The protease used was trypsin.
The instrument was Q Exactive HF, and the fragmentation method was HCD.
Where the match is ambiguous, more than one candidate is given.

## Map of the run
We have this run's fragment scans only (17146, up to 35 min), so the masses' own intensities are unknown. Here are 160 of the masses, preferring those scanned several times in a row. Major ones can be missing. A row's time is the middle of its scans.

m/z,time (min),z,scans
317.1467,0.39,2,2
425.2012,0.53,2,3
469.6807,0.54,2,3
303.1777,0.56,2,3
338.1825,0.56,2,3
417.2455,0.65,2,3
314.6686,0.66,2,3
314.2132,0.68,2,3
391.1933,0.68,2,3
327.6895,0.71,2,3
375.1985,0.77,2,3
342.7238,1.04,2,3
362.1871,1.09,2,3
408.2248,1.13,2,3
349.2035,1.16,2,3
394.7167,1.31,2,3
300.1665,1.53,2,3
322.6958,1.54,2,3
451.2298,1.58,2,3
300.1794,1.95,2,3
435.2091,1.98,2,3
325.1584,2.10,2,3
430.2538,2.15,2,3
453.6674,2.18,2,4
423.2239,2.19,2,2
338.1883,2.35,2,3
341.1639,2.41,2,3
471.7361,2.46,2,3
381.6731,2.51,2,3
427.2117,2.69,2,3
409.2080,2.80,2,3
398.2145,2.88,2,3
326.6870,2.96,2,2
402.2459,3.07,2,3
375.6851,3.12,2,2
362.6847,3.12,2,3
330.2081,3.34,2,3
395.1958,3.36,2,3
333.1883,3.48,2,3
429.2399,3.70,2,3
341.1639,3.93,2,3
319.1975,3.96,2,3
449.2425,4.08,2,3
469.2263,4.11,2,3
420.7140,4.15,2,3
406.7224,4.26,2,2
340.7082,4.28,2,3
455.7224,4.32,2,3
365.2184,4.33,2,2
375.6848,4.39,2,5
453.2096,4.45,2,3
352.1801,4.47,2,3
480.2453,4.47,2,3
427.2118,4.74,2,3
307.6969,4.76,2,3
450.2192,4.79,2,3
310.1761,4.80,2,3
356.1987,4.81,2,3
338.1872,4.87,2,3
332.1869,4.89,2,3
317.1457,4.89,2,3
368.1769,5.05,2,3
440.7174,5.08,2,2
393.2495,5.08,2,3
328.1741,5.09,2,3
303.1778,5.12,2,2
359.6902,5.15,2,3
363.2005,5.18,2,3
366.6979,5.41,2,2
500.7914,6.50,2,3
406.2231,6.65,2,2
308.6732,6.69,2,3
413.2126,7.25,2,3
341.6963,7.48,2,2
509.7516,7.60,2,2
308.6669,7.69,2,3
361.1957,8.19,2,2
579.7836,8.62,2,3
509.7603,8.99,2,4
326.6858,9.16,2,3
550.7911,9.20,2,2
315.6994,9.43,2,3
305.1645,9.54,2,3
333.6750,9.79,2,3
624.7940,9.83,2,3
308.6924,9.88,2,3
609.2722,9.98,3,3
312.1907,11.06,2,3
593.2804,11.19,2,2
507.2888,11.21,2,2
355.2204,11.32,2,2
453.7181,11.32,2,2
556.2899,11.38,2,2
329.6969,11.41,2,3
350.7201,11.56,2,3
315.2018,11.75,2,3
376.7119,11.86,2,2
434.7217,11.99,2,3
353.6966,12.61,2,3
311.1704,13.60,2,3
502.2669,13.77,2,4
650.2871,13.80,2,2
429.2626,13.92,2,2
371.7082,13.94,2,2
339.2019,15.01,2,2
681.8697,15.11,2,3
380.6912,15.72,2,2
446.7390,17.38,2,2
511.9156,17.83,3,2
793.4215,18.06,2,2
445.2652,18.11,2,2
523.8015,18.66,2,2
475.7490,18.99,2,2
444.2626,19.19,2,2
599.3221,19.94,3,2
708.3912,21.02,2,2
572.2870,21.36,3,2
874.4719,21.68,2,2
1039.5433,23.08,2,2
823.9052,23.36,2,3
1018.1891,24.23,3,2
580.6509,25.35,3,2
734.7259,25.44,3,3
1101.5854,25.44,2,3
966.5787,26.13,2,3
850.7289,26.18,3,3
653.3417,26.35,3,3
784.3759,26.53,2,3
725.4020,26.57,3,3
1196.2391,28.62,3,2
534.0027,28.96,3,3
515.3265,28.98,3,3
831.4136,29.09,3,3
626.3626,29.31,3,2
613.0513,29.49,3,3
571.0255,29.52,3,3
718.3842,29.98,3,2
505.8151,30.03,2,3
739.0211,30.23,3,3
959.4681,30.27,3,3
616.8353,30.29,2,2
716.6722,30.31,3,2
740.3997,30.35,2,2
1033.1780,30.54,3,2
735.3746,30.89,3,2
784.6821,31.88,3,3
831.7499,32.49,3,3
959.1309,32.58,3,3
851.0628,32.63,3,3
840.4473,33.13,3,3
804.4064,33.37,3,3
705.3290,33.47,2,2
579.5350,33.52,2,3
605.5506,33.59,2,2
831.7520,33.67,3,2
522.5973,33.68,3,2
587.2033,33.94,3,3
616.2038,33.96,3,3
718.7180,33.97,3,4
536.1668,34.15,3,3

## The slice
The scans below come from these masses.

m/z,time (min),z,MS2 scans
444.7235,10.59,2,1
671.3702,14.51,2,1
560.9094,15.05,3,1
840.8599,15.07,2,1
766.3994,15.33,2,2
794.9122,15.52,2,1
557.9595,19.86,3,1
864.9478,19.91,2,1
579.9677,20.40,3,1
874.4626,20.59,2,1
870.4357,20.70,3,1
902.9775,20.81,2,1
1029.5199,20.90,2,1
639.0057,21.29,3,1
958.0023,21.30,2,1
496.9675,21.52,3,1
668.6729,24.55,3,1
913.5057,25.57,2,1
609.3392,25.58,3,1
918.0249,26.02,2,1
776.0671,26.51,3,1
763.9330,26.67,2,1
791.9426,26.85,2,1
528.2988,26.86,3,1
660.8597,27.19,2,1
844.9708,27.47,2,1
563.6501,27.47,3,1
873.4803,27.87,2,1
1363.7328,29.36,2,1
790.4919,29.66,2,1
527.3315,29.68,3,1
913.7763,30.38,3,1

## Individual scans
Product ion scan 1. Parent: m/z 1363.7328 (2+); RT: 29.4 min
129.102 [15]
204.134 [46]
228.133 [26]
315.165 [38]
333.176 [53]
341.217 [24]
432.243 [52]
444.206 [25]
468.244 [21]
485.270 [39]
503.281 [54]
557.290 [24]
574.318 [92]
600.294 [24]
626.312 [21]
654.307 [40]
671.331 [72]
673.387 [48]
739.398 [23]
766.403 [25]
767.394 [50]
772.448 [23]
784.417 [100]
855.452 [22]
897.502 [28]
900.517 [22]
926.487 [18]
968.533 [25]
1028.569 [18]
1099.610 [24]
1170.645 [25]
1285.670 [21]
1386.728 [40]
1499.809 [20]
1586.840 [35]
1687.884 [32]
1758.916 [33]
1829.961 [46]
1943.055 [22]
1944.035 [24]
Peak assignments: [(784.417, "b8"), (574.318, "y6"), (671.331, "b7"), (503.281, "y5"), (333.176, "y3"), (432.243, "y4"), (767.394, "b8-NH3"), (673.387, "y7"), (204.134, "y2"), (1829.961, "y19"), (654.307, "b7-NH3"), (1386.728, "y14"), (485.270, "y5-H2O"), (315.165, "y3-H2O"), (1586.840, "y16"), (1758.916, "y18"), (1687.884, "y17"), (897.502, "b9"), (228.133, "internal LN"), (444.206, "b5"), (766.403, "b8-H2O"), (1170.645, "y12"), (968.533, "b10"), (557.290, "b6"), (341.217, "internal LNI"), (1099.610, "y11"), (772.448, "y8"), (1943.055, "y20"), (900.517, "y9"), (1285.670, "y13"), (1499.809, "y15"), (1028.569, "y10"), (129.102, "y1-H2O")]
First choice: LADSGLNIIAATSLTDAAQQVVAAVEGK
Confidence in the match: almost certain

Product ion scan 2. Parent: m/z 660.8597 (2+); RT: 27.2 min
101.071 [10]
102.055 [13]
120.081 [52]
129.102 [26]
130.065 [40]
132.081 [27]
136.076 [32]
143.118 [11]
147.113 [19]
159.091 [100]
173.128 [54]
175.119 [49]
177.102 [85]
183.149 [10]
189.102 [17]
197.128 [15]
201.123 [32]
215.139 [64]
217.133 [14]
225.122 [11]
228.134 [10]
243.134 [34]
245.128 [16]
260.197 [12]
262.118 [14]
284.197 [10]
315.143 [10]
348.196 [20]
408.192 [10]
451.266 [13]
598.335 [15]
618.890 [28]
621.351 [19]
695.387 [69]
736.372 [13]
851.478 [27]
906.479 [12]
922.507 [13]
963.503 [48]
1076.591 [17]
Peak assignments: [(159.091, "imm(W)"), (215.139, "a2"), (120.081, "imm(F)"), (175.119, "y1"), (963.503, "y8"), (243.134, "b2"), (621.351, "y4"), (1076.591, "y9"), (102.055, "a1"), (736.372, "y5"), (906.479, "y7"), (225.122, "b2-H2O"), (228.134, "internal IGG"), (284.197, "internal LIG")]
First choice: ELIGGLDFWLR isolated at M+2
Confidence in the match: almost certain

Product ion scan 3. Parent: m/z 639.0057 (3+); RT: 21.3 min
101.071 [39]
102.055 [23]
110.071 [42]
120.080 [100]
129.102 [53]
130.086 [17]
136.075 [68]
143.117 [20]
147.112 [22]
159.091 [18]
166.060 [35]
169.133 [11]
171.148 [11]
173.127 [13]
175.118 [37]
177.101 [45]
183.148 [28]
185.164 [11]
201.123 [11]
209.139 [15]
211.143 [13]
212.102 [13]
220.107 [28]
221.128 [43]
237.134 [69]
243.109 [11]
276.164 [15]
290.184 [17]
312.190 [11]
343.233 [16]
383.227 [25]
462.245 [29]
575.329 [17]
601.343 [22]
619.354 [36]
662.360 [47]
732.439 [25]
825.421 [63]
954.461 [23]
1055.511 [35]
Peak assignments: [(237.134, "b2"), (136.075, "imm(Y)"), (825.421, "y6"), (662.360, "y5"), (110.071, "imm(H)"), (101.071, "imm(Q)"), (175.118, "y1"), (619.354, "b6"), (1055.511, "y8"), (462.245, "y3"), (183.148, "internal PI-CO"), (732.439, "b7"), (383.227, "internal PITA"), (954.461, "y7"), (102.055, "imm(E)"), (601.343, "b6-H2O"), (159.091, "imm(W)"), (575.329, "y4"), (209.139, "a2"), (276.164, "y2"), (173.127, "internal SL-CO"), (211.143, "internal PI"), (201.123, "internal SL"), (312.190, "internal PIT")]
First choice: VHPITALQTEYSLWTR
Confidence in the match: highly likely

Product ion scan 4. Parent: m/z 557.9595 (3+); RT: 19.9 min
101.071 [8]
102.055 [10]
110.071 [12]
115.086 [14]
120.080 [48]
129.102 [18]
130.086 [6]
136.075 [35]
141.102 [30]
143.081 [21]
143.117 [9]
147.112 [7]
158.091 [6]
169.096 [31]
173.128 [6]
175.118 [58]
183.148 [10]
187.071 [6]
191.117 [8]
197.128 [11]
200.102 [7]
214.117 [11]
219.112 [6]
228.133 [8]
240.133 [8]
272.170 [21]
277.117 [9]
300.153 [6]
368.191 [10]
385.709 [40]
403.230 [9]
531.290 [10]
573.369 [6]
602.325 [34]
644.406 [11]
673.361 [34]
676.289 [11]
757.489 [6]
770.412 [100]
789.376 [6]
Peak assignments: [(770.412, "y7"), (175.118, "y1"), (120.080, "imm(F)"), (385.709, "y7^2"), (602.325, "y5"), (673.361, "y6"), (169.096, "internal PA"), (141.102, "internal PA-CO"), (143.081, "b2"), (115.086, "a2"), (214.117, "b3"), (676.289, "b7"), (531.290, "y4"), (102.055, "imm(E)"), (368.191, "internal PAAQ"), (277.117, "internal FE"), (403.230, "y3"), (101.071, "imm(Q)"), (240.133, "internal PAA"), (191.117, "internal AF-CO"), (200.102, "internal AQ"), (300.153, "internal GEL"), (789.376, "b8"), (187.071, "internal EG"), (158.091, "y1-NH3"), (219.112, "internal AF")]
First choice: AAAFEGELIPAAQIDR
Confidence in the match: almost certain

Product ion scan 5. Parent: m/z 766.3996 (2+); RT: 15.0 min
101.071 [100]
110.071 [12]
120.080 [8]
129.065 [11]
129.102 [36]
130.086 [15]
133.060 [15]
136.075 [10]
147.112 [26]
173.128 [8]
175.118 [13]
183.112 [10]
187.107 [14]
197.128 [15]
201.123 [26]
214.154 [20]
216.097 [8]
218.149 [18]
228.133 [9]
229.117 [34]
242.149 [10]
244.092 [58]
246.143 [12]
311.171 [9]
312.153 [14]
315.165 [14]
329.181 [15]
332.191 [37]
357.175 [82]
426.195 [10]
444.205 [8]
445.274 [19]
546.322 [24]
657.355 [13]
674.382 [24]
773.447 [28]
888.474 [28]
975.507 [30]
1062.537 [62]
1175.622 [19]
Peak assignments: [(101.071, "imm(Q)"), (357.175, "b3"), (1062.537, "y10"), (244.092, "internal DQ"), (332.191, "y3"), (129.102, "y1-H2O"), (229.117, "b2"), (975.507, "y9"), (888.474, "y8"), (773.447, "y7"), (201.123, "a2"), (147.112, "y1"), (674.382, "y6"), (546.322, "y5"), (214.154, "internal QL-CO"), (445.274, "y4"), (1175.622, "y11"), (218.149, "y2"), (130.086, "y1-NH3"), (329.181, "a3"), (315.165, "y3-NH3"), (657.355, "y6-NH3"), (242.149, "internal QL"), (228.133, "internal VQ"), (216.097, "internal DQ-CO"), (444.205, "internal DQLS")]
First choice: IDQLSSDVQTLNAK
Confidence in the match: almost certain

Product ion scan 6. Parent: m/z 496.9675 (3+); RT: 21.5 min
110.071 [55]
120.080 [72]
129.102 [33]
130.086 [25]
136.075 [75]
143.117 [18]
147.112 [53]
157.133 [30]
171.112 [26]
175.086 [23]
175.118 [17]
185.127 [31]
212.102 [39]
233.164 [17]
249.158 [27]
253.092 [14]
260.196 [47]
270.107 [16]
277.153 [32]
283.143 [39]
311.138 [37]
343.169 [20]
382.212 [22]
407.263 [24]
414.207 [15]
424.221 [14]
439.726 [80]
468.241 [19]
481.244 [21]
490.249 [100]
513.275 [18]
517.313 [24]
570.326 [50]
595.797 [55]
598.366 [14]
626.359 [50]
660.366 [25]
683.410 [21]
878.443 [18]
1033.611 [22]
Peak assignments: [(110.071, "imm(H)"), (185.127, "b2"), (157.133, "a2"), (517.313, "y9^2"), (1033.611, "y9"), (175.118, "y1")]
First choice: LAVATPGDLLLHIR
Confidence in the match: less likely
Other possibilities: IAVATPGDILLHIR, less likely
Probably mixed in: RADAVLHDTPNILYFIK, 4+, precursor 497.28. Ions: y1 147.112, y2 260.196, y3 407.263, b4 414.207, b5 513.275, y4 570.326, b6 626.359, y5 683.410, b8 878.443

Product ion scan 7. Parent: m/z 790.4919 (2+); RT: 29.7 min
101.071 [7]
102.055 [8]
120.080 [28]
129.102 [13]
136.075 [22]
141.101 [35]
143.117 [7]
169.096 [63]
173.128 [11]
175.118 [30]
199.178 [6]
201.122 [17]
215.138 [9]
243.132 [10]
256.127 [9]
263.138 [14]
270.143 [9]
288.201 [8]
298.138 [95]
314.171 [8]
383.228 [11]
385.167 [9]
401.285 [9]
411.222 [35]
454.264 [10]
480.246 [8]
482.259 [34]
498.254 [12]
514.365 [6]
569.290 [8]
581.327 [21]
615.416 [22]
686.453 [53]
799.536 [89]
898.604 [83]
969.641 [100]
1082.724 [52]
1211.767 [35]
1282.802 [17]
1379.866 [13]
Peak assignments: [(969.641, "y9"), (298.138, "internal PAE"), (799.536, "y7"), (898.604, "y8"), (169.096, "internal PA"), (686.453, "y6"), (1082.724, "y10"), (1211.767, "y11"), (141.101, "internal PA-CO"), (411.222, "internal PAEL"), (482.259, "internal PAELA"), (175.118, "y1"), (615.416, "y5"), (581.327, "internal PAELAV"), (201.122, "b2"), (1282.802, "y12"), (1379.866, "y13"), (498.254, "b5"), (173.128, "a2"), (243.132, "internal EL"), (385.167, "internal SPAE"), (256.127, "internal SPA"), (401.285, "y3"), (215.138, "internal TL"), (480.246, "b5-H2O"), (102.055, "imm(E)"), (314.171, "internal AEL"), (288.201, "y2"), (514.365, "y4")]
First choice: LSPAELAVIATLLLR
Confidence in the match: almost certain

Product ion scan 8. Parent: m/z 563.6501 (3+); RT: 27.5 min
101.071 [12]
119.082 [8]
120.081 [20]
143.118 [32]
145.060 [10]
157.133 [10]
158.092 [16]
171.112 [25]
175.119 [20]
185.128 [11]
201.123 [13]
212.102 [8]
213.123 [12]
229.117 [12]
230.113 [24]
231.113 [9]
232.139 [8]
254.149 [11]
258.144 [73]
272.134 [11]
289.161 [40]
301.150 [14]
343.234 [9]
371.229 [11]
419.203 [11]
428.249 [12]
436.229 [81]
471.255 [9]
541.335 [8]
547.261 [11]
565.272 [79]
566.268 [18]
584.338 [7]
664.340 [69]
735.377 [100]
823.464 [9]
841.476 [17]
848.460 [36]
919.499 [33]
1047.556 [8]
Peak assignments: [(735.377, "y7"), (436.229, "y4"), (565.272, "y5"), (258.144, "b3"), (664.340, "y6"), (289.161, "y3"), (848.460, "y8"), (919.499, "y9"), (143.118, "internal GL-CO"), (171.112, "internal GL"), (230.113, "internal TQ"), (175.119, "y1"), (120.081, "imm(F)"), (841.476, "b9"), (158.092, "y1-NH3"), (301.150, "internal TQA"), (201.123, "internal VE-CO"), (428.249, "b5"), (229.117, "internal VE"), (101.071, "imm(Q)"), (419.203, "y4-NH3"), (185.128, "internal AL"), (272.134, "y3-NH3"), (371.229, "b4"), (547.261, "y5-H2O"), (145.060, "b2"), (157.133, "internal AL-CO"), (823.464, "b9-H2O"), (343.234, "a4"), (541.335, "b6"), (1047.556, "y10"), (212.102, "internal TQ-H2O"), (232.139, "y2")]
First choice: SGLIGLTQALAVEFGGR
Confidence in the match: almost certain

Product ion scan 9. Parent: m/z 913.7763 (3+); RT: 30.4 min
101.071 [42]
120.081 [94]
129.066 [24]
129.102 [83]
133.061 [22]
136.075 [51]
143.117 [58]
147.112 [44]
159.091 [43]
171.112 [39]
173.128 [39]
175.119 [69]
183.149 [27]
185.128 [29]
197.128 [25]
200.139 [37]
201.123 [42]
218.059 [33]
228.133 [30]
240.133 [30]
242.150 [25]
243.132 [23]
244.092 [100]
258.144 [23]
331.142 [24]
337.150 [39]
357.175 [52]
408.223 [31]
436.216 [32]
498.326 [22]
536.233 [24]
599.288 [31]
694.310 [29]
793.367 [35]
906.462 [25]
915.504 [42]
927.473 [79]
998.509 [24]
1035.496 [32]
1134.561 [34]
Peak assignments: [(244.092, "b2"), (129.102, "y1-H2O"), (357.175, "b3"), (147.112, "y1"), (101.071, "imm(Q)"), (793.367, "y7"), (1134.561, "y10"), (1035.496, "y9"), (694.310, "y6"), (242.150, "internal AVA"), (906.462, "y8"), (536.233, "y4"), (258.144, "y2-H2O")]
First choice: DQILEAVAAM(+15.99)SVM(+15.99)DVVELVSAMEEK
Confidence in the match: highly likely

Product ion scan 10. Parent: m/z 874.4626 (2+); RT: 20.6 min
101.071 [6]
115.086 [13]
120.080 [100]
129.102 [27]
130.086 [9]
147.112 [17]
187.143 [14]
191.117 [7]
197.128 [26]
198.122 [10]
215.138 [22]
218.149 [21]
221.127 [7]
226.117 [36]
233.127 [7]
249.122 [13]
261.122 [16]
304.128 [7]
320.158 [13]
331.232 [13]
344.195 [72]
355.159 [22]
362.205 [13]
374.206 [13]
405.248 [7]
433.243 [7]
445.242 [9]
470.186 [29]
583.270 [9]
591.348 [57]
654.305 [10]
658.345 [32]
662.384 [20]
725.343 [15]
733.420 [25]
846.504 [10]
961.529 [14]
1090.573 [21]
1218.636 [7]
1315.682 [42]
Peak assignments: [(120.080, "imm(F)"), (344.195, "b3-H2O"), (591.348, "y5"), (1315.682, "y12"), (226.117, "internal PQ"), (470.186, "internal PQED"), (129.102, "y1-H2O"), (197.128, "b2-H2O"), (733.420, "y7"), (215.138, "b2"), (355.159, "internal PQE"), (218.149, "y2"), (1090.573, "y10"), (662.384, "y6"), (147.112, "y1"), (261.122, "internal PY"), (187.143, "a2"), (961.529, "y9"), (320.158, "internal TFA"), (362.205, "b3"), (374.206, "internal PYI"), (331.232, "y3"), (249.122, "internal TF"), (198.122, "internal PQ-CO"), (846.504, "y8"), (654.305, "internal PQEDIA"), (445.242, "internal APYI"), (583.270, "internal PQEDI"), (130.086, "y1-NH3"), (433.243, "b4"), (233.127, "internal PY-CO"), (221.127, "internal TF-CO"), (1218.636, "y11"), (405.248, "a4"), (101.071, "imm(Q)")]
First choice: LTFAPQEDIAAPYIAK
Confidence in the match: almost certain

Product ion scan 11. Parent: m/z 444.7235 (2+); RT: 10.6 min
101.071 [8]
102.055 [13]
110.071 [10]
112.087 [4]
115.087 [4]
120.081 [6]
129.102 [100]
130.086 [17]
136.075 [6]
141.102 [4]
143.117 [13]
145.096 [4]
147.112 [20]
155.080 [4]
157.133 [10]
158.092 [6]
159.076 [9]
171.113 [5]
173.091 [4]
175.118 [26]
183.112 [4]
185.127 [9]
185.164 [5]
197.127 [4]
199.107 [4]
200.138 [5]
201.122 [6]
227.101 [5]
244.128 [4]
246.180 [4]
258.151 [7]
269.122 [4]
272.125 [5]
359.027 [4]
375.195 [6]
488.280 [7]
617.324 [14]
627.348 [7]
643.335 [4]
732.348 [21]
Peak assignments: [(129.102, "a1"), (175.118, "y1"), (732.348, "y6"), (617.324, "y5"), (102.055, "imm(E)"), (157.133, "internal LA-CO"), (185.127, "internal LA"), (488.280, "y4"), (158.092, "y1-NH3"), (375.195, "y3"), (272.125, "b2"), (244.128, "a2"), (112.087, "imm(R-NH3)")]
First choice: (+57.02)-VDELAER
Confidence in the match: more likely than not

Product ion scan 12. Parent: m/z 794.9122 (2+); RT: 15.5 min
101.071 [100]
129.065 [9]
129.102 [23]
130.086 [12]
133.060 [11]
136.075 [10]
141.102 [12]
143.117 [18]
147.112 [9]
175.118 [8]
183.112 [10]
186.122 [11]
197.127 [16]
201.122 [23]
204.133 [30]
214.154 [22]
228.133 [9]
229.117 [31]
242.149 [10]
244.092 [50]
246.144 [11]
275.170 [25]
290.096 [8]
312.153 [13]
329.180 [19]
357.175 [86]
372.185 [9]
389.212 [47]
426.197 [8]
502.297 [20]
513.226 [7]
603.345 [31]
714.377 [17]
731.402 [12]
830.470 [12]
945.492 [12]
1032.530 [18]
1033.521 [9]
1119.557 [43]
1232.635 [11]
Peak assignments: -
First choice: unknown

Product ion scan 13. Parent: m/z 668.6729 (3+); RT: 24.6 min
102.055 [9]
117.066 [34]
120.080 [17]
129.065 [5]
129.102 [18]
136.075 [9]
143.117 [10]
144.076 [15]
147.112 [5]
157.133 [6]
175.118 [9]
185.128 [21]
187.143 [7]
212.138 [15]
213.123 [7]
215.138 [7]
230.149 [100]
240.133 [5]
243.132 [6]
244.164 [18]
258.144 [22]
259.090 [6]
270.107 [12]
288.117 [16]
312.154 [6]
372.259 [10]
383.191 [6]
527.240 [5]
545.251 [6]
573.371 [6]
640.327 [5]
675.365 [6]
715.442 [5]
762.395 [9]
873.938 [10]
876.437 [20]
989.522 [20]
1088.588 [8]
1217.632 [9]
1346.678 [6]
Peak assignments: [(230.149, "a2"), (117.066, "a1"), (258.144, "b2"), (185.128, "internal LA"), (876.437, "y8"), (989.522, "y9"), (244.164, "y2"), (129.102, "y1-H2O"), (288.117, "internal ADT"), (270.107, "internal ADT-H2O"), (372.259, "y3"), (873.938, "y16^2"), (102.055, "imm(E)"), (762.395, "y7"), (1217.632, "y11"), (1088.588, "y10"), (215.138, "internal TL"), (187.143, "internal TL-CO"), (1346.678, "y12"), (243.132, "internal LE"), (545.251, "b5"), (259.090, "internal EE"), (157.133, "internal LA-CO"), (675.365, "y6"), (147.112, "y1"), (640.327, "b6-H2O"), (527.240, "b5-H2O"), (240.133, "b2-H2O")]
First choice: (+57.02)-SLADTLEEVLNSSTDKPK
Confidence in the match: more likely than not

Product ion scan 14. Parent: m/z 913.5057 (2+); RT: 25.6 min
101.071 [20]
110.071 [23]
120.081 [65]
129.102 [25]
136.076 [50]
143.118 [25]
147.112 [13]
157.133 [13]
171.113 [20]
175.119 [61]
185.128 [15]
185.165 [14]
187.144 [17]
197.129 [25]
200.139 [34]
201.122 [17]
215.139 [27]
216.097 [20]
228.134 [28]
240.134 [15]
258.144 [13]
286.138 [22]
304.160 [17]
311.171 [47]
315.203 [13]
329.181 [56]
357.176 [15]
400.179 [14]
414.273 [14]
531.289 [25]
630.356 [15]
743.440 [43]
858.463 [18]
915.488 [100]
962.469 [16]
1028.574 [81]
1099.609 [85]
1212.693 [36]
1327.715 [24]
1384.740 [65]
Peak assignments: [(915.488, "y8"), (1099.609, "y10"), (1028.574, "y9"), (1384.740, "y13"), (175.119, "y1"), (329.181, "b3"), (311.171, "b3-H2O"), (743.440, "y6"), (1212.693, "y11"), (200.139, "internal NL-CO"), (228.134, "internal NL"), (215.139, "b2"), (531.289, "y4"), (197.129, "b2-H2O"), (143.118, "internal LG-CO"), (1327.715, "y12"), (286.138, "internal LGD"), (171.113, "internal LG"), (216.097, "internal TN"), (858.463, "y7"), (187.144, "a2"), (304.160, "y2"), (185.128, "internal LA"), (357.176, "internal NIE"), (630.356, "y5"), (400.179, "internal NLGD"), (157.133, "internal LA-CO")]
First choice: LTNLGDLALGDIVNIER
Confidence in the match: almost certain

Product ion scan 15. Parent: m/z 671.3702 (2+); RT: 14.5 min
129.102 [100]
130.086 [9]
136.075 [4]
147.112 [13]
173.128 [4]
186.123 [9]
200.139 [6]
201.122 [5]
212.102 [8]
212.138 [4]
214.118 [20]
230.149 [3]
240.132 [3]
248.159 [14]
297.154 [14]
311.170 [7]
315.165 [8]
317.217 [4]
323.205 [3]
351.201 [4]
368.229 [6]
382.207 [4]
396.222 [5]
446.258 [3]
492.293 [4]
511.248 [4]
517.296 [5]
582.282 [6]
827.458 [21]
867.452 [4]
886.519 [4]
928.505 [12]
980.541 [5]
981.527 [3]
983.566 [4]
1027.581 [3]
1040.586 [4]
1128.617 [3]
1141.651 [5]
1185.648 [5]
Peak assignments: [(129.102, "a1"), (827.458, "y8"), (214.118, "b2"), (297.154, "b3-H2O"), (147.112, "y1"), (928.505, "y9"), (130.086, "y1-NH3"), (186.123, "a2"), (212.102, "internal PN"), (315.165, "b3"), (311.170, "internal PNV"), (582.282, "internal PNVAEA"), (517.296, "y5"), (1185.648, "y12"), (396.222, "b4-H2O"), (201.122, "internal TV"), (173.128, "internal TV-CO"), (511.248, "internal PNVAE"), (317.217, "y3"), (382.207, "internal PNVA"), (1027.581, "y10"), (446.258, "y4"), (1128.617, "y11")]
First choice: (+57.02)-VGTVTPNVAEAVK
Confidence in the match: highly likely

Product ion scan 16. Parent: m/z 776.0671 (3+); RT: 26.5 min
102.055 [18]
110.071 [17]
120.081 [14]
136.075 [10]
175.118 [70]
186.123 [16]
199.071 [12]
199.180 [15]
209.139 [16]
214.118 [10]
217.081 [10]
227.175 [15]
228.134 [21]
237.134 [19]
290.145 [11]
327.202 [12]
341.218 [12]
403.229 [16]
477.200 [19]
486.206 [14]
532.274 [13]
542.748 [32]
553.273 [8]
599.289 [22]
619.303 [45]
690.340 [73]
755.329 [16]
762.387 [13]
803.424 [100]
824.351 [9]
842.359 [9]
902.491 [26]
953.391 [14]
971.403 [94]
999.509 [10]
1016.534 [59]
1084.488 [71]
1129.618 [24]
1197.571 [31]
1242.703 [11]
Peak assignments: [(803.424, "y7"), (971.403, "b9"), (690.340, "y6"), (1084.488, "b10"), (175.118, "y1"), (1016.534, "y9"), (619.303, "y5"), (542.748, "b10^2"), (1197.571, "b11"), (902.491, "y8"), (1129.618, "y10"), (599.289, "b11^2"), (228.134, "internal LN"), (477.200, "b9-H2O^2"), (237.134, "b2"), (102.055, "imm(E)"), (110.071, "imm(H)"), (403.229, "y3"), (209.139, "a2"), (755.329, "b7"), (186.123, "internal VN-CO"), (199.180, "internal IL-CO"), (227.175, "internal IL"), (953.391, "b9-H2O"), (486.206, "b9^2"), (762.387, "b14^2"), (532.274, "y4"), (199.071, "internal SE-H2O"), (341.218, "internal LLN"), (327.202, "internal LNV"), (1242.703, "y11"), (290.145, "y2"), (214.118, "internal VN"), (999.509, "y9-NH3"), (217.081, "internal SE"), (824.351, "b8-H2O"), (842.359, "b8"), (553.273, "b5")]
First choice: HVNTTSDSEILLNVLASELDR
Confidence in the match: almost certain

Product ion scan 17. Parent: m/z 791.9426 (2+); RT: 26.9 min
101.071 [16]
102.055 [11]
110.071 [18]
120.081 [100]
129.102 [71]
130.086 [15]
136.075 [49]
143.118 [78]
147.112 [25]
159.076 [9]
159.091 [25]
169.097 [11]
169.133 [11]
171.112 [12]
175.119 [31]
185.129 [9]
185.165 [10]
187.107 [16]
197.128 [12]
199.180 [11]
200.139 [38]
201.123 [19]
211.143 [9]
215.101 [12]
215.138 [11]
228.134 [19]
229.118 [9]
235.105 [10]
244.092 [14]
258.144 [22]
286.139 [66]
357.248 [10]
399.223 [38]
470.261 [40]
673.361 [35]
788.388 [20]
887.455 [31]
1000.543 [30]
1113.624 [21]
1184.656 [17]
Peak assignments: [(143.118, "a1"), (286.139, "b2"), (470.261, "b4"), (399.223, "b3"), (673.361, "y6"), (887.455, "y8"), (175.119, "y1"), (1000.543, "y9"), (258.144, "a2"), (1113.624, "y10"), (788.388, "y7"), (201.123, "internal DL-CO"), (1184.656, "y11"), (187.107, "internal VD-CO"), (101.071, "imm(Q)"), (171.112, "b1"), (215.101, "internal VD"), (102.055, "imm(E)"), (185.129, "internal LA"), (229.118, "internal DL")]
First choice: (+57.02)-LDLALLVDGLQAER
Confidence in the match: highly likely

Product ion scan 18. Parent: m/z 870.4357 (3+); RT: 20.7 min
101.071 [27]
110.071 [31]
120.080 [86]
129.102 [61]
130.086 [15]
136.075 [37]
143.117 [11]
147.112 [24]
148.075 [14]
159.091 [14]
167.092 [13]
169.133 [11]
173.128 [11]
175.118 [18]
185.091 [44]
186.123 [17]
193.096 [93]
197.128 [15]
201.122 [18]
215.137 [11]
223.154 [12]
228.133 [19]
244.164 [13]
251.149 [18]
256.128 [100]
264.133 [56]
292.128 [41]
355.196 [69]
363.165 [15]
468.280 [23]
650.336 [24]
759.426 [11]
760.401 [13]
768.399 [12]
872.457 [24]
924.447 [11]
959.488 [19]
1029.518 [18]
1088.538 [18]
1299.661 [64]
Peak assignments: [(120.080, "imm(F)"), (872.457, "y9"), (959.488, "y10"), (175.118, "y1"), (1088.538, "y11"), (197.128, "b2-H2O"), (215.137, "b2")]
First choice: LTLKPGESC(+57.02)FIGAFESPVNVSGSGR
Confidence in the match: about even

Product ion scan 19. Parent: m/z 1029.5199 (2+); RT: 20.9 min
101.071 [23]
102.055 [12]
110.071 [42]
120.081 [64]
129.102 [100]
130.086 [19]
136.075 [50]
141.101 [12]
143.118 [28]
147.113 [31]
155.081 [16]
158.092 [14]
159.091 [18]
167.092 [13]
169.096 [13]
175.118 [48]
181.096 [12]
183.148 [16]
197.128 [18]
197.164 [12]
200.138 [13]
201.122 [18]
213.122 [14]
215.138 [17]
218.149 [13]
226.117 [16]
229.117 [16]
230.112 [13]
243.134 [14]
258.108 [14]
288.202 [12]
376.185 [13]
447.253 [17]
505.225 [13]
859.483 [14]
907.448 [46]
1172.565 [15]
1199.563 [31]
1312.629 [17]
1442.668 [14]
Peak assignments: [(129.102, "y1-H2O"), (120.081, "imm(F)"), (136.075, "imm(Y)"), (907.448, "y8"), (1199.563, "y10"), (147.113, "y1"), (101.071, "imm(Q)"), (130.086, "y1-NH3"), (201.122, "y2-NH3"), (447.253, "y4"), (1312.629, "y11"), (859.483, "b7"), (218.149, "y2"), (376.185, "internal EFV"), (505.225, "internal EFVE"), (200.138, "y2-H2O"), (102.055, "imm(E)")]
First choice: KIEFVEIYEPFSETQAK
Confidence in the match: highly likely

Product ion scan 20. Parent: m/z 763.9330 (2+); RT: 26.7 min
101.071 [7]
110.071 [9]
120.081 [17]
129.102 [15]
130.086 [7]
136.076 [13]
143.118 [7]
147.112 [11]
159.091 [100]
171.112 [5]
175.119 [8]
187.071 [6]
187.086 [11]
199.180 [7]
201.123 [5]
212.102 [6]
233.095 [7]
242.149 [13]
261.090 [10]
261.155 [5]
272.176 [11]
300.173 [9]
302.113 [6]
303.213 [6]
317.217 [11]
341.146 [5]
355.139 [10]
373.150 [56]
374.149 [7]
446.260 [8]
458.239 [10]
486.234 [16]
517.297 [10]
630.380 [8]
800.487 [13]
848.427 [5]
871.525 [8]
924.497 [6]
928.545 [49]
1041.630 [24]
Peak assignments: [(159.091, "imm(W)"), (373.150, "b3"), (928.545, "y10"), (1041.630, "y11"), (486.234, "b4"), (129.102, "y1-H2O"), (800.487, "y8"), (242.149, "internal IGA"), (147.112, "y1"), (272.176, "internal WL-CO"), (317.217, "y3"), (517.297, "y5"), (355.139, "b3-H2O"), (458.239, "a4"), (300.173, "internal WL"), (446.260, "y4"), (871.525, "y9"), (630.380, "y6"), (143.118, "internal IG-CO"), (130.086, "y1-NH3"), (302.113, "internal DW"), (187.071, "b2"), (171.112, "internal IG")]
First choice: ADWLIGAGLLAEGIK
Confidence in the match: almost certain

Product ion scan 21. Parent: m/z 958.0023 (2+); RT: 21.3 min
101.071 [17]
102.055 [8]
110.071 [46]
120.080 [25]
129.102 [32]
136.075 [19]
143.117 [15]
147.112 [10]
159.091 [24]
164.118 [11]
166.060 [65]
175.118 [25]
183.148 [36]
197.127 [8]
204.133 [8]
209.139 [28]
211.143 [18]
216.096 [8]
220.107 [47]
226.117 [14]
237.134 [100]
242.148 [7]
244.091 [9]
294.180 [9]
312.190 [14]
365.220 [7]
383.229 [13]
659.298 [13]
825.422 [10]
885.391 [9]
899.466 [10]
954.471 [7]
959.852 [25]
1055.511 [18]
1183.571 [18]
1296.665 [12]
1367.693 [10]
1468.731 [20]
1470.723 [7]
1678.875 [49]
The same neutral mass as scan 3, at another charge and at about the same time. The peaks in common include that scan's b2, y1, y6, y7 and y8.
Peak assignments: [(237.134, "b2"), (1678.875, "y14"), (110.071, "imm(H)"), (183.148, "internal PI-CO"), (209.139, "a2"), (175.118, "y1"), (159.091, "imm(W)"), (1468.731, "y12"), (136.075, "imm(Y)"), (1055.511, "y8"), (1183.571, "y9"), (211.143, "internal PI"), (101.071, "imm(Q)"), (312.190, "internal PIT"), (383.229, "internal PITA"), (1296.665, "y10"), (899.466, "y15-H2O^2"), (1367.693, "y11"), (825.422, "y6"), (294.180, "internal PIT-H2O"), (102.055, "imm(E)"), (242.148, "internal LQ"), (954.471, "y7")]
First choice: VHPITALQTEYSLWTR
Confidence in the match: almost certain

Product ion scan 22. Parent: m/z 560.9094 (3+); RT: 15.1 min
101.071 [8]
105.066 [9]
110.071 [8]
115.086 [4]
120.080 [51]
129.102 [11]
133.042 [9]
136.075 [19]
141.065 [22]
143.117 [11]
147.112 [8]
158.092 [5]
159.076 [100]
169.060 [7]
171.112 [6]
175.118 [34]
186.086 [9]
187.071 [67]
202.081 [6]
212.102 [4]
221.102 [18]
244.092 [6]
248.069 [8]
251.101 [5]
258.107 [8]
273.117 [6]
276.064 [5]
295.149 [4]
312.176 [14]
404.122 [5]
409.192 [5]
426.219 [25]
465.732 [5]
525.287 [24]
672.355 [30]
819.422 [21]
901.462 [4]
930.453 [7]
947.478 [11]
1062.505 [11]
Peak assignments: [(159.076, "a2"), (187.071, "b2"), (120.080, "imm(F)"), (175.118, "y1"), (672.355, "y5"), (426.219, "y3"), (525.287, "y4"), (819.422, "y6"), (312.176, "y2"), (1062.505, "y8"), (947.478, "y7"), (186.086, "internal AN"), (133.042, "imm(C(cam))"), (110.071, "imm(H)"), (101.071, "imm(Q)"), (258.107, "b3"), (248.069, "internal SC(+57.02)"), (930.453, "y7-NH3"), (169.060, "b2-H2O"), (273.117, "internal ANS"), (202.081, "internal NS"), (244.092, "internal DQ"), (276.064, "internal C(+57.02)D"), (465.732, "y7-NH3^2"), (409.192, "y3-NH3"), (158.092, "y1-NH3"), (404.122, "internal C(+57.02)DQ"), (295.149, "y2-NH3")]
First choice: DAANSC(+57.02)DQFFVNHR
Confidence in the match: almost certain

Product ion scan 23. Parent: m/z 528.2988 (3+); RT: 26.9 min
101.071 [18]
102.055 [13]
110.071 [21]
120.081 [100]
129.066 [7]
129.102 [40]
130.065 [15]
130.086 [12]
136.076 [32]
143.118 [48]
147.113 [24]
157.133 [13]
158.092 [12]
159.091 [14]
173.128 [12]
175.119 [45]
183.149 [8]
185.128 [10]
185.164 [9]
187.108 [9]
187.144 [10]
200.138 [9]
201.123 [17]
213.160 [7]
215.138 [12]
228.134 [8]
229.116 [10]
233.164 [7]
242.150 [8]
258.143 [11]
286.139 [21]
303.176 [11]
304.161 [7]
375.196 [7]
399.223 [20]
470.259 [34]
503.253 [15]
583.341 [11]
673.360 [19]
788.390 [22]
Same neutral mass as scan 17, in a different charge state and at about the same time. Shared peaks include scan 17's b2, b3, b4, y1, y6 and y7.
Peak assignments: [(143.118, "a1"), (175.119, "y1"), (470.259, "b4"), (788.390, "y7"), (286.139, "b2"), (399.223, "b3"), (673.360, "y6"), (101.071, "imm(Q)"), (503.253, "y4"), (102.055, "imm(E)"), (158.092, "y1-NH3"), (583.341, "b5"), (258.143, "a2"), (375.196, "y3"), (304.161, "y2")]
First choice: (+57.02)-LDLALLVDGLQAER
Confidence in the match: more likely than not

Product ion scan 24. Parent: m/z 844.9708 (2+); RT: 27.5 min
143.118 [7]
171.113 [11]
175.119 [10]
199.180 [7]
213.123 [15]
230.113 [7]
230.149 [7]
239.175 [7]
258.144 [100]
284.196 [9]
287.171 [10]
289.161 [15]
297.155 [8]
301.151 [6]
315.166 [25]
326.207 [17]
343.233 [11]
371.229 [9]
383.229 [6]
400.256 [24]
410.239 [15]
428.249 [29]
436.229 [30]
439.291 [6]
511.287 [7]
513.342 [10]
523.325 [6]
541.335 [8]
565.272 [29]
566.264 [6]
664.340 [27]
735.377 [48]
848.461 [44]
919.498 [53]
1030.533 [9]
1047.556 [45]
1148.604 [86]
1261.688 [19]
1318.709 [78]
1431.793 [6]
The same neutral mass as scan 8, in a different charge state and at about the same time. Shared peaks include that scan's y3, y4, y5, y6, y7, y8, y9 and y10.
Peak assignments: [(258.144, "b3"), (1148.604, "y11"), (1318.709, "y13"), (919.498, "y9"), (735.377, "y7"), (1047.556, "y10"), (848.461, "y8"), (436.229, "y4"), (428.249, "b5"), (565.272, "y5"), (664.340, "y6"), (400.256, "a5"), (1261.688, "y12"), (289.161, "y3"), (410.239, "b5-H2O"), (343.233, "a4"), (171.113, "internal GL"), (513.342, "a6"), (175.119, "y1"), (1030.533, "y10-NH3"), (284.196, "internal GLI"), (371.229, "b4"), (541.335, "b6"), (230.149, "a3"), (230.113, "internal TQ"), (143.118, "internal GL-CO"), (523.325, "b6-H2O"), (1431.793, "y14"), (301.151, "internal TQA")]
First choice: SGLIGLTQALAVEFGGR
Confidence in the match: almost certain

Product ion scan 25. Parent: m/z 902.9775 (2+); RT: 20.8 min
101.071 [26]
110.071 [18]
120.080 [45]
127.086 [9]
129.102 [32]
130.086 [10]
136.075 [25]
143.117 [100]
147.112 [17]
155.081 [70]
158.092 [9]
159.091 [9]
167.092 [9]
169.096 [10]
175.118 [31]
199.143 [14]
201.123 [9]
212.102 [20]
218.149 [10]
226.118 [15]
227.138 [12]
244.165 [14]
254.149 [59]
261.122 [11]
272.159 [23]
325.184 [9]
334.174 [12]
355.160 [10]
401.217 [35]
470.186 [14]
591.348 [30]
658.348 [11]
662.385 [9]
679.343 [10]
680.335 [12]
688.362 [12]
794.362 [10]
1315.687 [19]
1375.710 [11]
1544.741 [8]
Peak assignments: [(143.117, "a1"), (254.149, "b2-H2O"), (120.080, "imm(F)"), (401.217, "b3-H2O"), (129.102, "y1-H2O"), (591.348, "y5"), (101.071, "imm(Q)"), (136.075, "imm(Y)"), (272.159, "b2"), (1315.687, "y12"), (147.112, "y1"), (226.118, "internal PQ"), (244.165, "a2"), (470.186, "internal PQED"), (658.348, "y12^2"), (261.122, "internal PY"), (130.086, "y1-NH3"), (355.160, "internal PQE"), (169.096, "internal AP"), (218.149, "y2"), (201.123, "y2-NH3"), (662.385, "y6")]
First choice: (+57.02)-LTFAPQEDIAAPYIAK
Confidence in the match: less likely

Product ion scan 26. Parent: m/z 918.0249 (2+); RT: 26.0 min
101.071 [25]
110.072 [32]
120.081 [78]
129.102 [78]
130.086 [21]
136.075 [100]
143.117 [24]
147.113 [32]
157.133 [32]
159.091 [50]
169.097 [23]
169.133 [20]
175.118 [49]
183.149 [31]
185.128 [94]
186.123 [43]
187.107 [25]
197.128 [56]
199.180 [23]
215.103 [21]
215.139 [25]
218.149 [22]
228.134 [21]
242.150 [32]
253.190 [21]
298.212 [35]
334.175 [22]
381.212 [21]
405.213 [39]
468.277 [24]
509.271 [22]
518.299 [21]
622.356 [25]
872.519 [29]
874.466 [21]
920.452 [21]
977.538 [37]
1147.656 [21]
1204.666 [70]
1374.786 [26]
Peak assignments: [(136.075, "imm(Y)"), (185.128, "b2"), (129.102, "y1-H2O"), (1204.666, "y12"), (405.213, "internal LQY"), (977.538, "y9"), (298.212, "b3"), (157.133, "a2"), (147.113, "y1"), (242.150, "internal LQ"), (101.071, "imm(Q)"), (622.356, "y5"), (334.175, "internal IYG"), (509.271, "y4"), (218.149, "y2"), (228.134, "internal NL"), (130.086, "y1-NH3"), (381.212, "y3"), (518.299, "b5")]
First choice: IAIYGLGGLGNLALQYAK
Confidence in the match: almost certain

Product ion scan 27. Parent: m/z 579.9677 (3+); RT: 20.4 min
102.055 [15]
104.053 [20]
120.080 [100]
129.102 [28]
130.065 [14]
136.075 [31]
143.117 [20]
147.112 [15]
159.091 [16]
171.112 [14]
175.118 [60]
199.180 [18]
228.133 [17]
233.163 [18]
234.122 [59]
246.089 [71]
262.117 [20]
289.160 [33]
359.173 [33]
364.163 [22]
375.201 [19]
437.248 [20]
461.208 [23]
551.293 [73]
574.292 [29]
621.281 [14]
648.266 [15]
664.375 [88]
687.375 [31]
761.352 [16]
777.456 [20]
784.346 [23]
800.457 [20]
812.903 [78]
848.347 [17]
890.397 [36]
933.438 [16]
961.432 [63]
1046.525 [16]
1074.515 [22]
Peak assignments: [(120.080, "imm(F)"), (664.375, "y5"), (812.903, "y14^2"), (551.293, "y4"), (961.432, "b9"), (175.118, "y1"), (890.397, "b8"), (136.075, "imm(Y)"), (574.292, "precursor-NH3^3"), (1074.515, "b10"), (143.117, "a2"), (777.456, "y6"), (437.248, "y3"), (228.133, "b3"), (761.352, "b7"), (1046.525, "a10"), (933.438, "a9"), (102.055, "imm(E)"), (171.112, "b2")]
First choice: IGGDRFDEAIINYVR
Confidence in the match: almost certain
Probably mixed in: NFLYAWC(+57.02)GK, 2+, precursor 579.77. Ions: y1 147.112, b2 262.117, y3 364.163, b3 375.201, y5 621.281, y6 784.346

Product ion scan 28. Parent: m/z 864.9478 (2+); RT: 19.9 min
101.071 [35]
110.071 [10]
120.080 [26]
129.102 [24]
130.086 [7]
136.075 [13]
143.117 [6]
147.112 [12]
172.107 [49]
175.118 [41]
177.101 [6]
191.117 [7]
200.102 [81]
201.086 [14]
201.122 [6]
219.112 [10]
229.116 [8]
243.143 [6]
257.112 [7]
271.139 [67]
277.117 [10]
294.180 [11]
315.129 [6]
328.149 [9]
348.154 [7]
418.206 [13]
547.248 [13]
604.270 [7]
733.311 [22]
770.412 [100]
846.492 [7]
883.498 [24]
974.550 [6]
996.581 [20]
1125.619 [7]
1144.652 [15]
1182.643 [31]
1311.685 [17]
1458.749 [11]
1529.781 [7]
Relative to scan 4, the neutral mass is about 57.02 Da heavier. Shared peaks include scan 4's y1 and y7. Moved by the same mass: scan 4's b2 to 200.102, b3 to 271.139, b7 to 733.311.
Peak assignments: [(770.412, "y7"), (200.102, "b2"), (271.139, "b3"), (172.107, "a2"), (175.118, "y1"), (101.071, "a1"), (1182.643, "y11"), (120.080, "imm(F)"), (883.498, "y8"), (733.311, "b7"), (996.581, "y9"), (1311.685, "y12"), (418.206, "b4"), (547.248, "b5"), (1458.749, "y13"), (219.112, "internal AF"), (277.117, "internal FE"), (229.116, "internal ID"), (1125.619, "y10"), (1529.781, "y14"), (191.117, "internal AF-CO"), (348.154, "internal AFE"), (604.270, "b6"), (201.122, "internal ID-CO"), (243.143, "a3")]
First choice: (+57.02)-AAAFEGELIPAAQIDR
Confidence in the match: more likely than not

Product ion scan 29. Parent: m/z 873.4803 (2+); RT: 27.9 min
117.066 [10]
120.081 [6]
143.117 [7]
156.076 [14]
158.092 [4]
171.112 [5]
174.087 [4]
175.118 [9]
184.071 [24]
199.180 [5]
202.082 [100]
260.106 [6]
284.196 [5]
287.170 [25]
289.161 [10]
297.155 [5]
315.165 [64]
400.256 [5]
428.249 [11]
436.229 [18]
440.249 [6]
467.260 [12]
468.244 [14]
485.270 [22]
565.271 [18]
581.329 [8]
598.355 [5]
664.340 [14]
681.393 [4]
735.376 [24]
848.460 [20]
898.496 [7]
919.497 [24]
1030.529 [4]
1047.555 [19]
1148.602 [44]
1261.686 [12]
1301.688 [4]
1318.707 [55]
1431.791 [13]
Against scan 8, this peptide measures about 57.02 Da heavier. The peaks in common include scan 8's y3, y4, y5, y6, y7, y8, y9 and y10. Shifted by that mass: scan 8's b2 to 202.082, b3 to 315.165, b4 to 428.249, b5 to 485.270, b6 to 598.355.
Peak assignments: [(202.082, "b2"), (315.165, "b3"), (1318.707, "y13"), (1148.602, "y11"), (287.170, "a3"), (735.376, "y7"), (184.071, "b2-H2O"), (919.497, "y9"), (485.270, "b5"), (848.460, "y8"), (1047.555, "y10"), (436.229, "y4"), (565.271, "y5"), (664.340, "y6"), (1431.791, "y14"), (467.260, "b5-H2O"), (1261.686, "y12"), (428.249, "b4"), (117.066, "a1"), (289.161, "y3"), (175.118, "y1"), (898.496, "b9"), (143.117, "internal GL-CO"), (120.081, "imm(F)"), (598.355, "b6"), (171.112, "internal GL"), (284.196, "internal GLI"), (400.256, "a4"), (297.155, "b3-H2O"), (1301.688, "y13-NH3"), (1030.529, "y10-NH3"), (681.393, "b7-H2O"), (174.087, "a2"), (158.092, "y1-NH3")]
First choice: (+57.02)-SGLIGLTQALAVEFGGR
Confidence in the match: about even

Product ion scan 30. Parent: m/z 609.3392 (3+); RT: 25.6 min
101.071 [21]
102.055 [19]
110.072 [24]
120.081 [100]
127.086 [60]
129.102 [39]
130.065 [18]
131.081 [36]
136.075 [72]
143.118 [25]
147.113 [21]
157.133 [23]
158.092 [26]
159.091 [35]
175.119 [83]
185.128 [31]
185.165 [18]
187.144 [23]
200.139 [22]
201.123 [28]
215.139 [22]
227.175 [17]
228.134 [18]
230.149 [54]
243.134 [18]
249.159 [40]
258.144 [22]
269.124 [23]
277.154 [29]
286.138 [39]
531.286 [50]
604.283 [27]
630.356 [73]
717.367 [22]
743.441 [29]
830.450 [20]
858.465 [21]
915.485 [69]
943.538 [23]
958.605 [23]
The same neutral mass as scan 14, in a different charge state and at about the same time. Recurring here: that scan's b2, y1, y4, y5, y6, y7 and y8.
Peak assignments: [(175.119, "y1"), (630.356, "y5"), (915.485, "y8"), (531.286, "y4"), (286.138, "internal LGD"), (743.441, "y6"), (158.092, "y1-NH3"), (187.144, "a2"), (215.139, "b2"), (858.465, "y7"), (102.055, "imm(E)")]
First choice: LTNLGDLALGDIVNIER
Confidence in the match: highly likely

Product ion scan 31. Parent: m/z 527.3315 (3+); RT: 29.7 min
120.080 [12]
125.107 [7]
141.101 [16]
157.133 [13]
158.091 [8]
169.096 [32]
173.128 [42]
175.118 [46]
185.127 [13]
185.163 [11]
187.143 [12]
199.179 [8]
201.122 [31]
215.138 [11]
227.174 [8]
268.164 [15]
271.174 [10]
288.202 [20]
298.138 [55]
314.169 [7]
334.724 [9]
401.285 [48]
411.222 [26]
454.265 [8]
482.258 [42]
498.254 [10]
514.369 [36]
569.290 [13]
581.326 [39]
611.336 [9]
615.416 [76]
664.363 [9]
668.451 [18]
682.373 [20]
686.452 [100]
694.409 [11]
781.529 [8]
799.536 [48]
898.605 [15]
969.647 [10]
The same neutral mass as scan 7, at another charge and at about the same time. Shared peaks include that scan's y2, y3, y4, y5, y6, y7, y8 and y9.
Peak assignments: [(686.452, "y6"), (615.416, "y5"), (298.138, "internal PAE"), (799.536, "y7"), (401.285, "y3"), (175.118, "y1"), (482.258, "internal PAELA"), (173.128, "a2"), (581.326, "internal PAELAV"), (514.369, "y4"), (169.096, "internal PA"), (201.122, "b2"), (411.222, "internal PAEL"), (288.202, "y2"), (682.373, "b7"), (141.101, "internal PA-CO"), (898.605, "y8"), (157.133, "internal LA-CO"), (185.127, "internal LA"), (187.143, "internal TL-CO"), (215.138, "internal TL"), (271.174, "y2-NH3"), (498.254, "b5"), (969.647, "y9"), (664.363, "b7-H2O"), (611.336, "b6"), (334.724, "y6-H2O^2"), (199.179, "internal LL-CO"), (781.529, "y7-H2O"), (227.174, "internal LL"), (158.091, "y1-NH3"), (314.169, "internal AEL")]
First choice: LSPAELAVIATLLLR
Confidence in the match: almost certain

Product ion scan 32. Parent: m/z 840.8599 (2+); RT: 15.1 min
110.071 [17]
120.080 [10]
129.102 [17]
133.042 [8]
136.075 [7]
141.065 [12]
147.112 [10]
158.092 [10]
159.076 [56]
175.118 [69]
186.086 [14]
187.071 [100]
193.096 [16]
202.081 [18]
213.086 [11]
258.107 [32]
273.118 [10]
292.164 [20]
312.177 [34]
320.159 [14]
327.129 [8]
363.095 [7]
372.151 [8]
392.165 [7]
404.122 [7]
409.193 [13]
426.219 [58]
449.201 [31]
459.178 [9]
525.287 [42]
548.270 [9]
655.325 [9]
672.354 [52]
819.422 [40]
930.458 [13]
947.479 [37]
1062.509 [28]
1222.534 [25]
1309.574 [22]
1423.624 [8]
Same neutral mass as scan 22, in a different charge state and at about the same time. Recurring here: scan 22's y1, y2, y3, y4, y5, y6, y7 and y8.
Peak assignments: [(187.071, "b2"), (175.118, "y1"), (426.219, "y3"), (159.076, "a2"), (672.354, "y5"), (525.287, "y4"), (819.422, "y6"), (947.479, "y7"), (312.177, "y2"), (258.107, "b3"), (1062.509, "y8"), (1222.534, "y9"), (1309.574, "y10"), (202.081, "internal NS"), (110.071, "imm(H)"), (186.086, "internal AN"), (409.193, "y3-NH3"), (930.458, "y7-NH3"), (273.118, "internal ANS"), (120.080, "imm(F)"), (158.092, "y1-NH3"), (459.178, "b5"), (655.325, "y5-NH3"), (372.151, "b4"), (133.042, "imm(C(cam))"), (1423.624, "y11"), (404.122, "internal C(+57.02)DQ"), (363.095, "internal SC(+57.02)D")]
First choice: DAANSC(+57.02)DQFFVNHR
Confidence in the match: almost certain

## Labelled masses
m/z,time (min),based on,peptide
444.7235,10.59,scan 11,(+57.02)-VDELAER (uncertain)
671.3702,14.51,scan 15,(+57.02)-VGTVTPNVAEAVK
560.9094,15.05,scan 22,DAANSC(+57.02)DQFFVNHR
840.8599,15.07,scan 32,DAANSC(+57.02)DQFFVNHR
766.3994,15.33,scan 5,IDQLSSDVQTLNAK
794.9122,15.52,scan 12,not assigned
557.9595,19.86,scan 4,AAAFEGELIPAAQIDR
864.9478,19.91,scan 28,(+57.02)-AAAFEGELIPAAQIDR (uncertain)
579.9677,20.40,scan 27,IGGDRFDEAIINYVR
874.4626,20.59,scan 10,LTFAPQEDIAAPYIAK
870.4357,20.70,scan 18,LTLKPGESC(+57.02)FIGAFESPVNVSGSGR (uncertain)
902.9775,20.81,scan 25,(+57.02)-LTFAPQEDIAAPYIAK (only a guess)
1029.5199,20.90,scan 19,KIEFVEIYEPFSETQAK
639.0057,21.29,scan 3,VHPITALQTEYSLWTR
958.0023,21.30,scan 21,VHPITALQTEYSLWTR
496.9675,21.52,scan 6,LAVATPGDLLLHIR (only a guess)
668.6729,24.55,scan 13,(+57.02)-SLADTLEEVLNSSTDKPK (uncertain)
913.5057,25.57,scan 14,LTNLGDLALGDIVNIER
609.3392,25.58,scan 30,LTNLGDLALGDIVNIER
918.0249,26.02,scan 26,IAIYGLGGLGNLALQYAK
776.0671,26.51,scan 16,HVNTTSDSEILLNVLASELDR
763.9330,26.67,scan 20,ADWLIGAGLLAEGIK
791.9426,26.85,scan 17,(+57.02)-LDLALLVDGLQAER
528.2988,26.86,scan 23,(+57.02)-LDLALLVDGLQAER (uncertain)
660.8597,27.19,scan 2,ELIGGLDFWLR isolated at M+2
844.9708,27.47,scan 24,SGLIGLTQALAVEFGGR
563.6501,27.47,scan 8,SGLIGLTQALAVEFGGR
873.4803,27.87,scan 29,(+57.02)-SGLIGLTQALAVEFGGR (uncertain)
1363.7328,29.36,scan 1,LADSGLNIIAATSLTDAAQQVVAAVEGK
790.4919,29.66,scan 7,LSPAELAVIATLLLR
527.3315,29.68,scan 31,LSPAELAVIATLLLR
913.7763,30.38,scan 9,DQILEAVAAM(+15.99)SVM(+15.99)DVVELVSAMEEK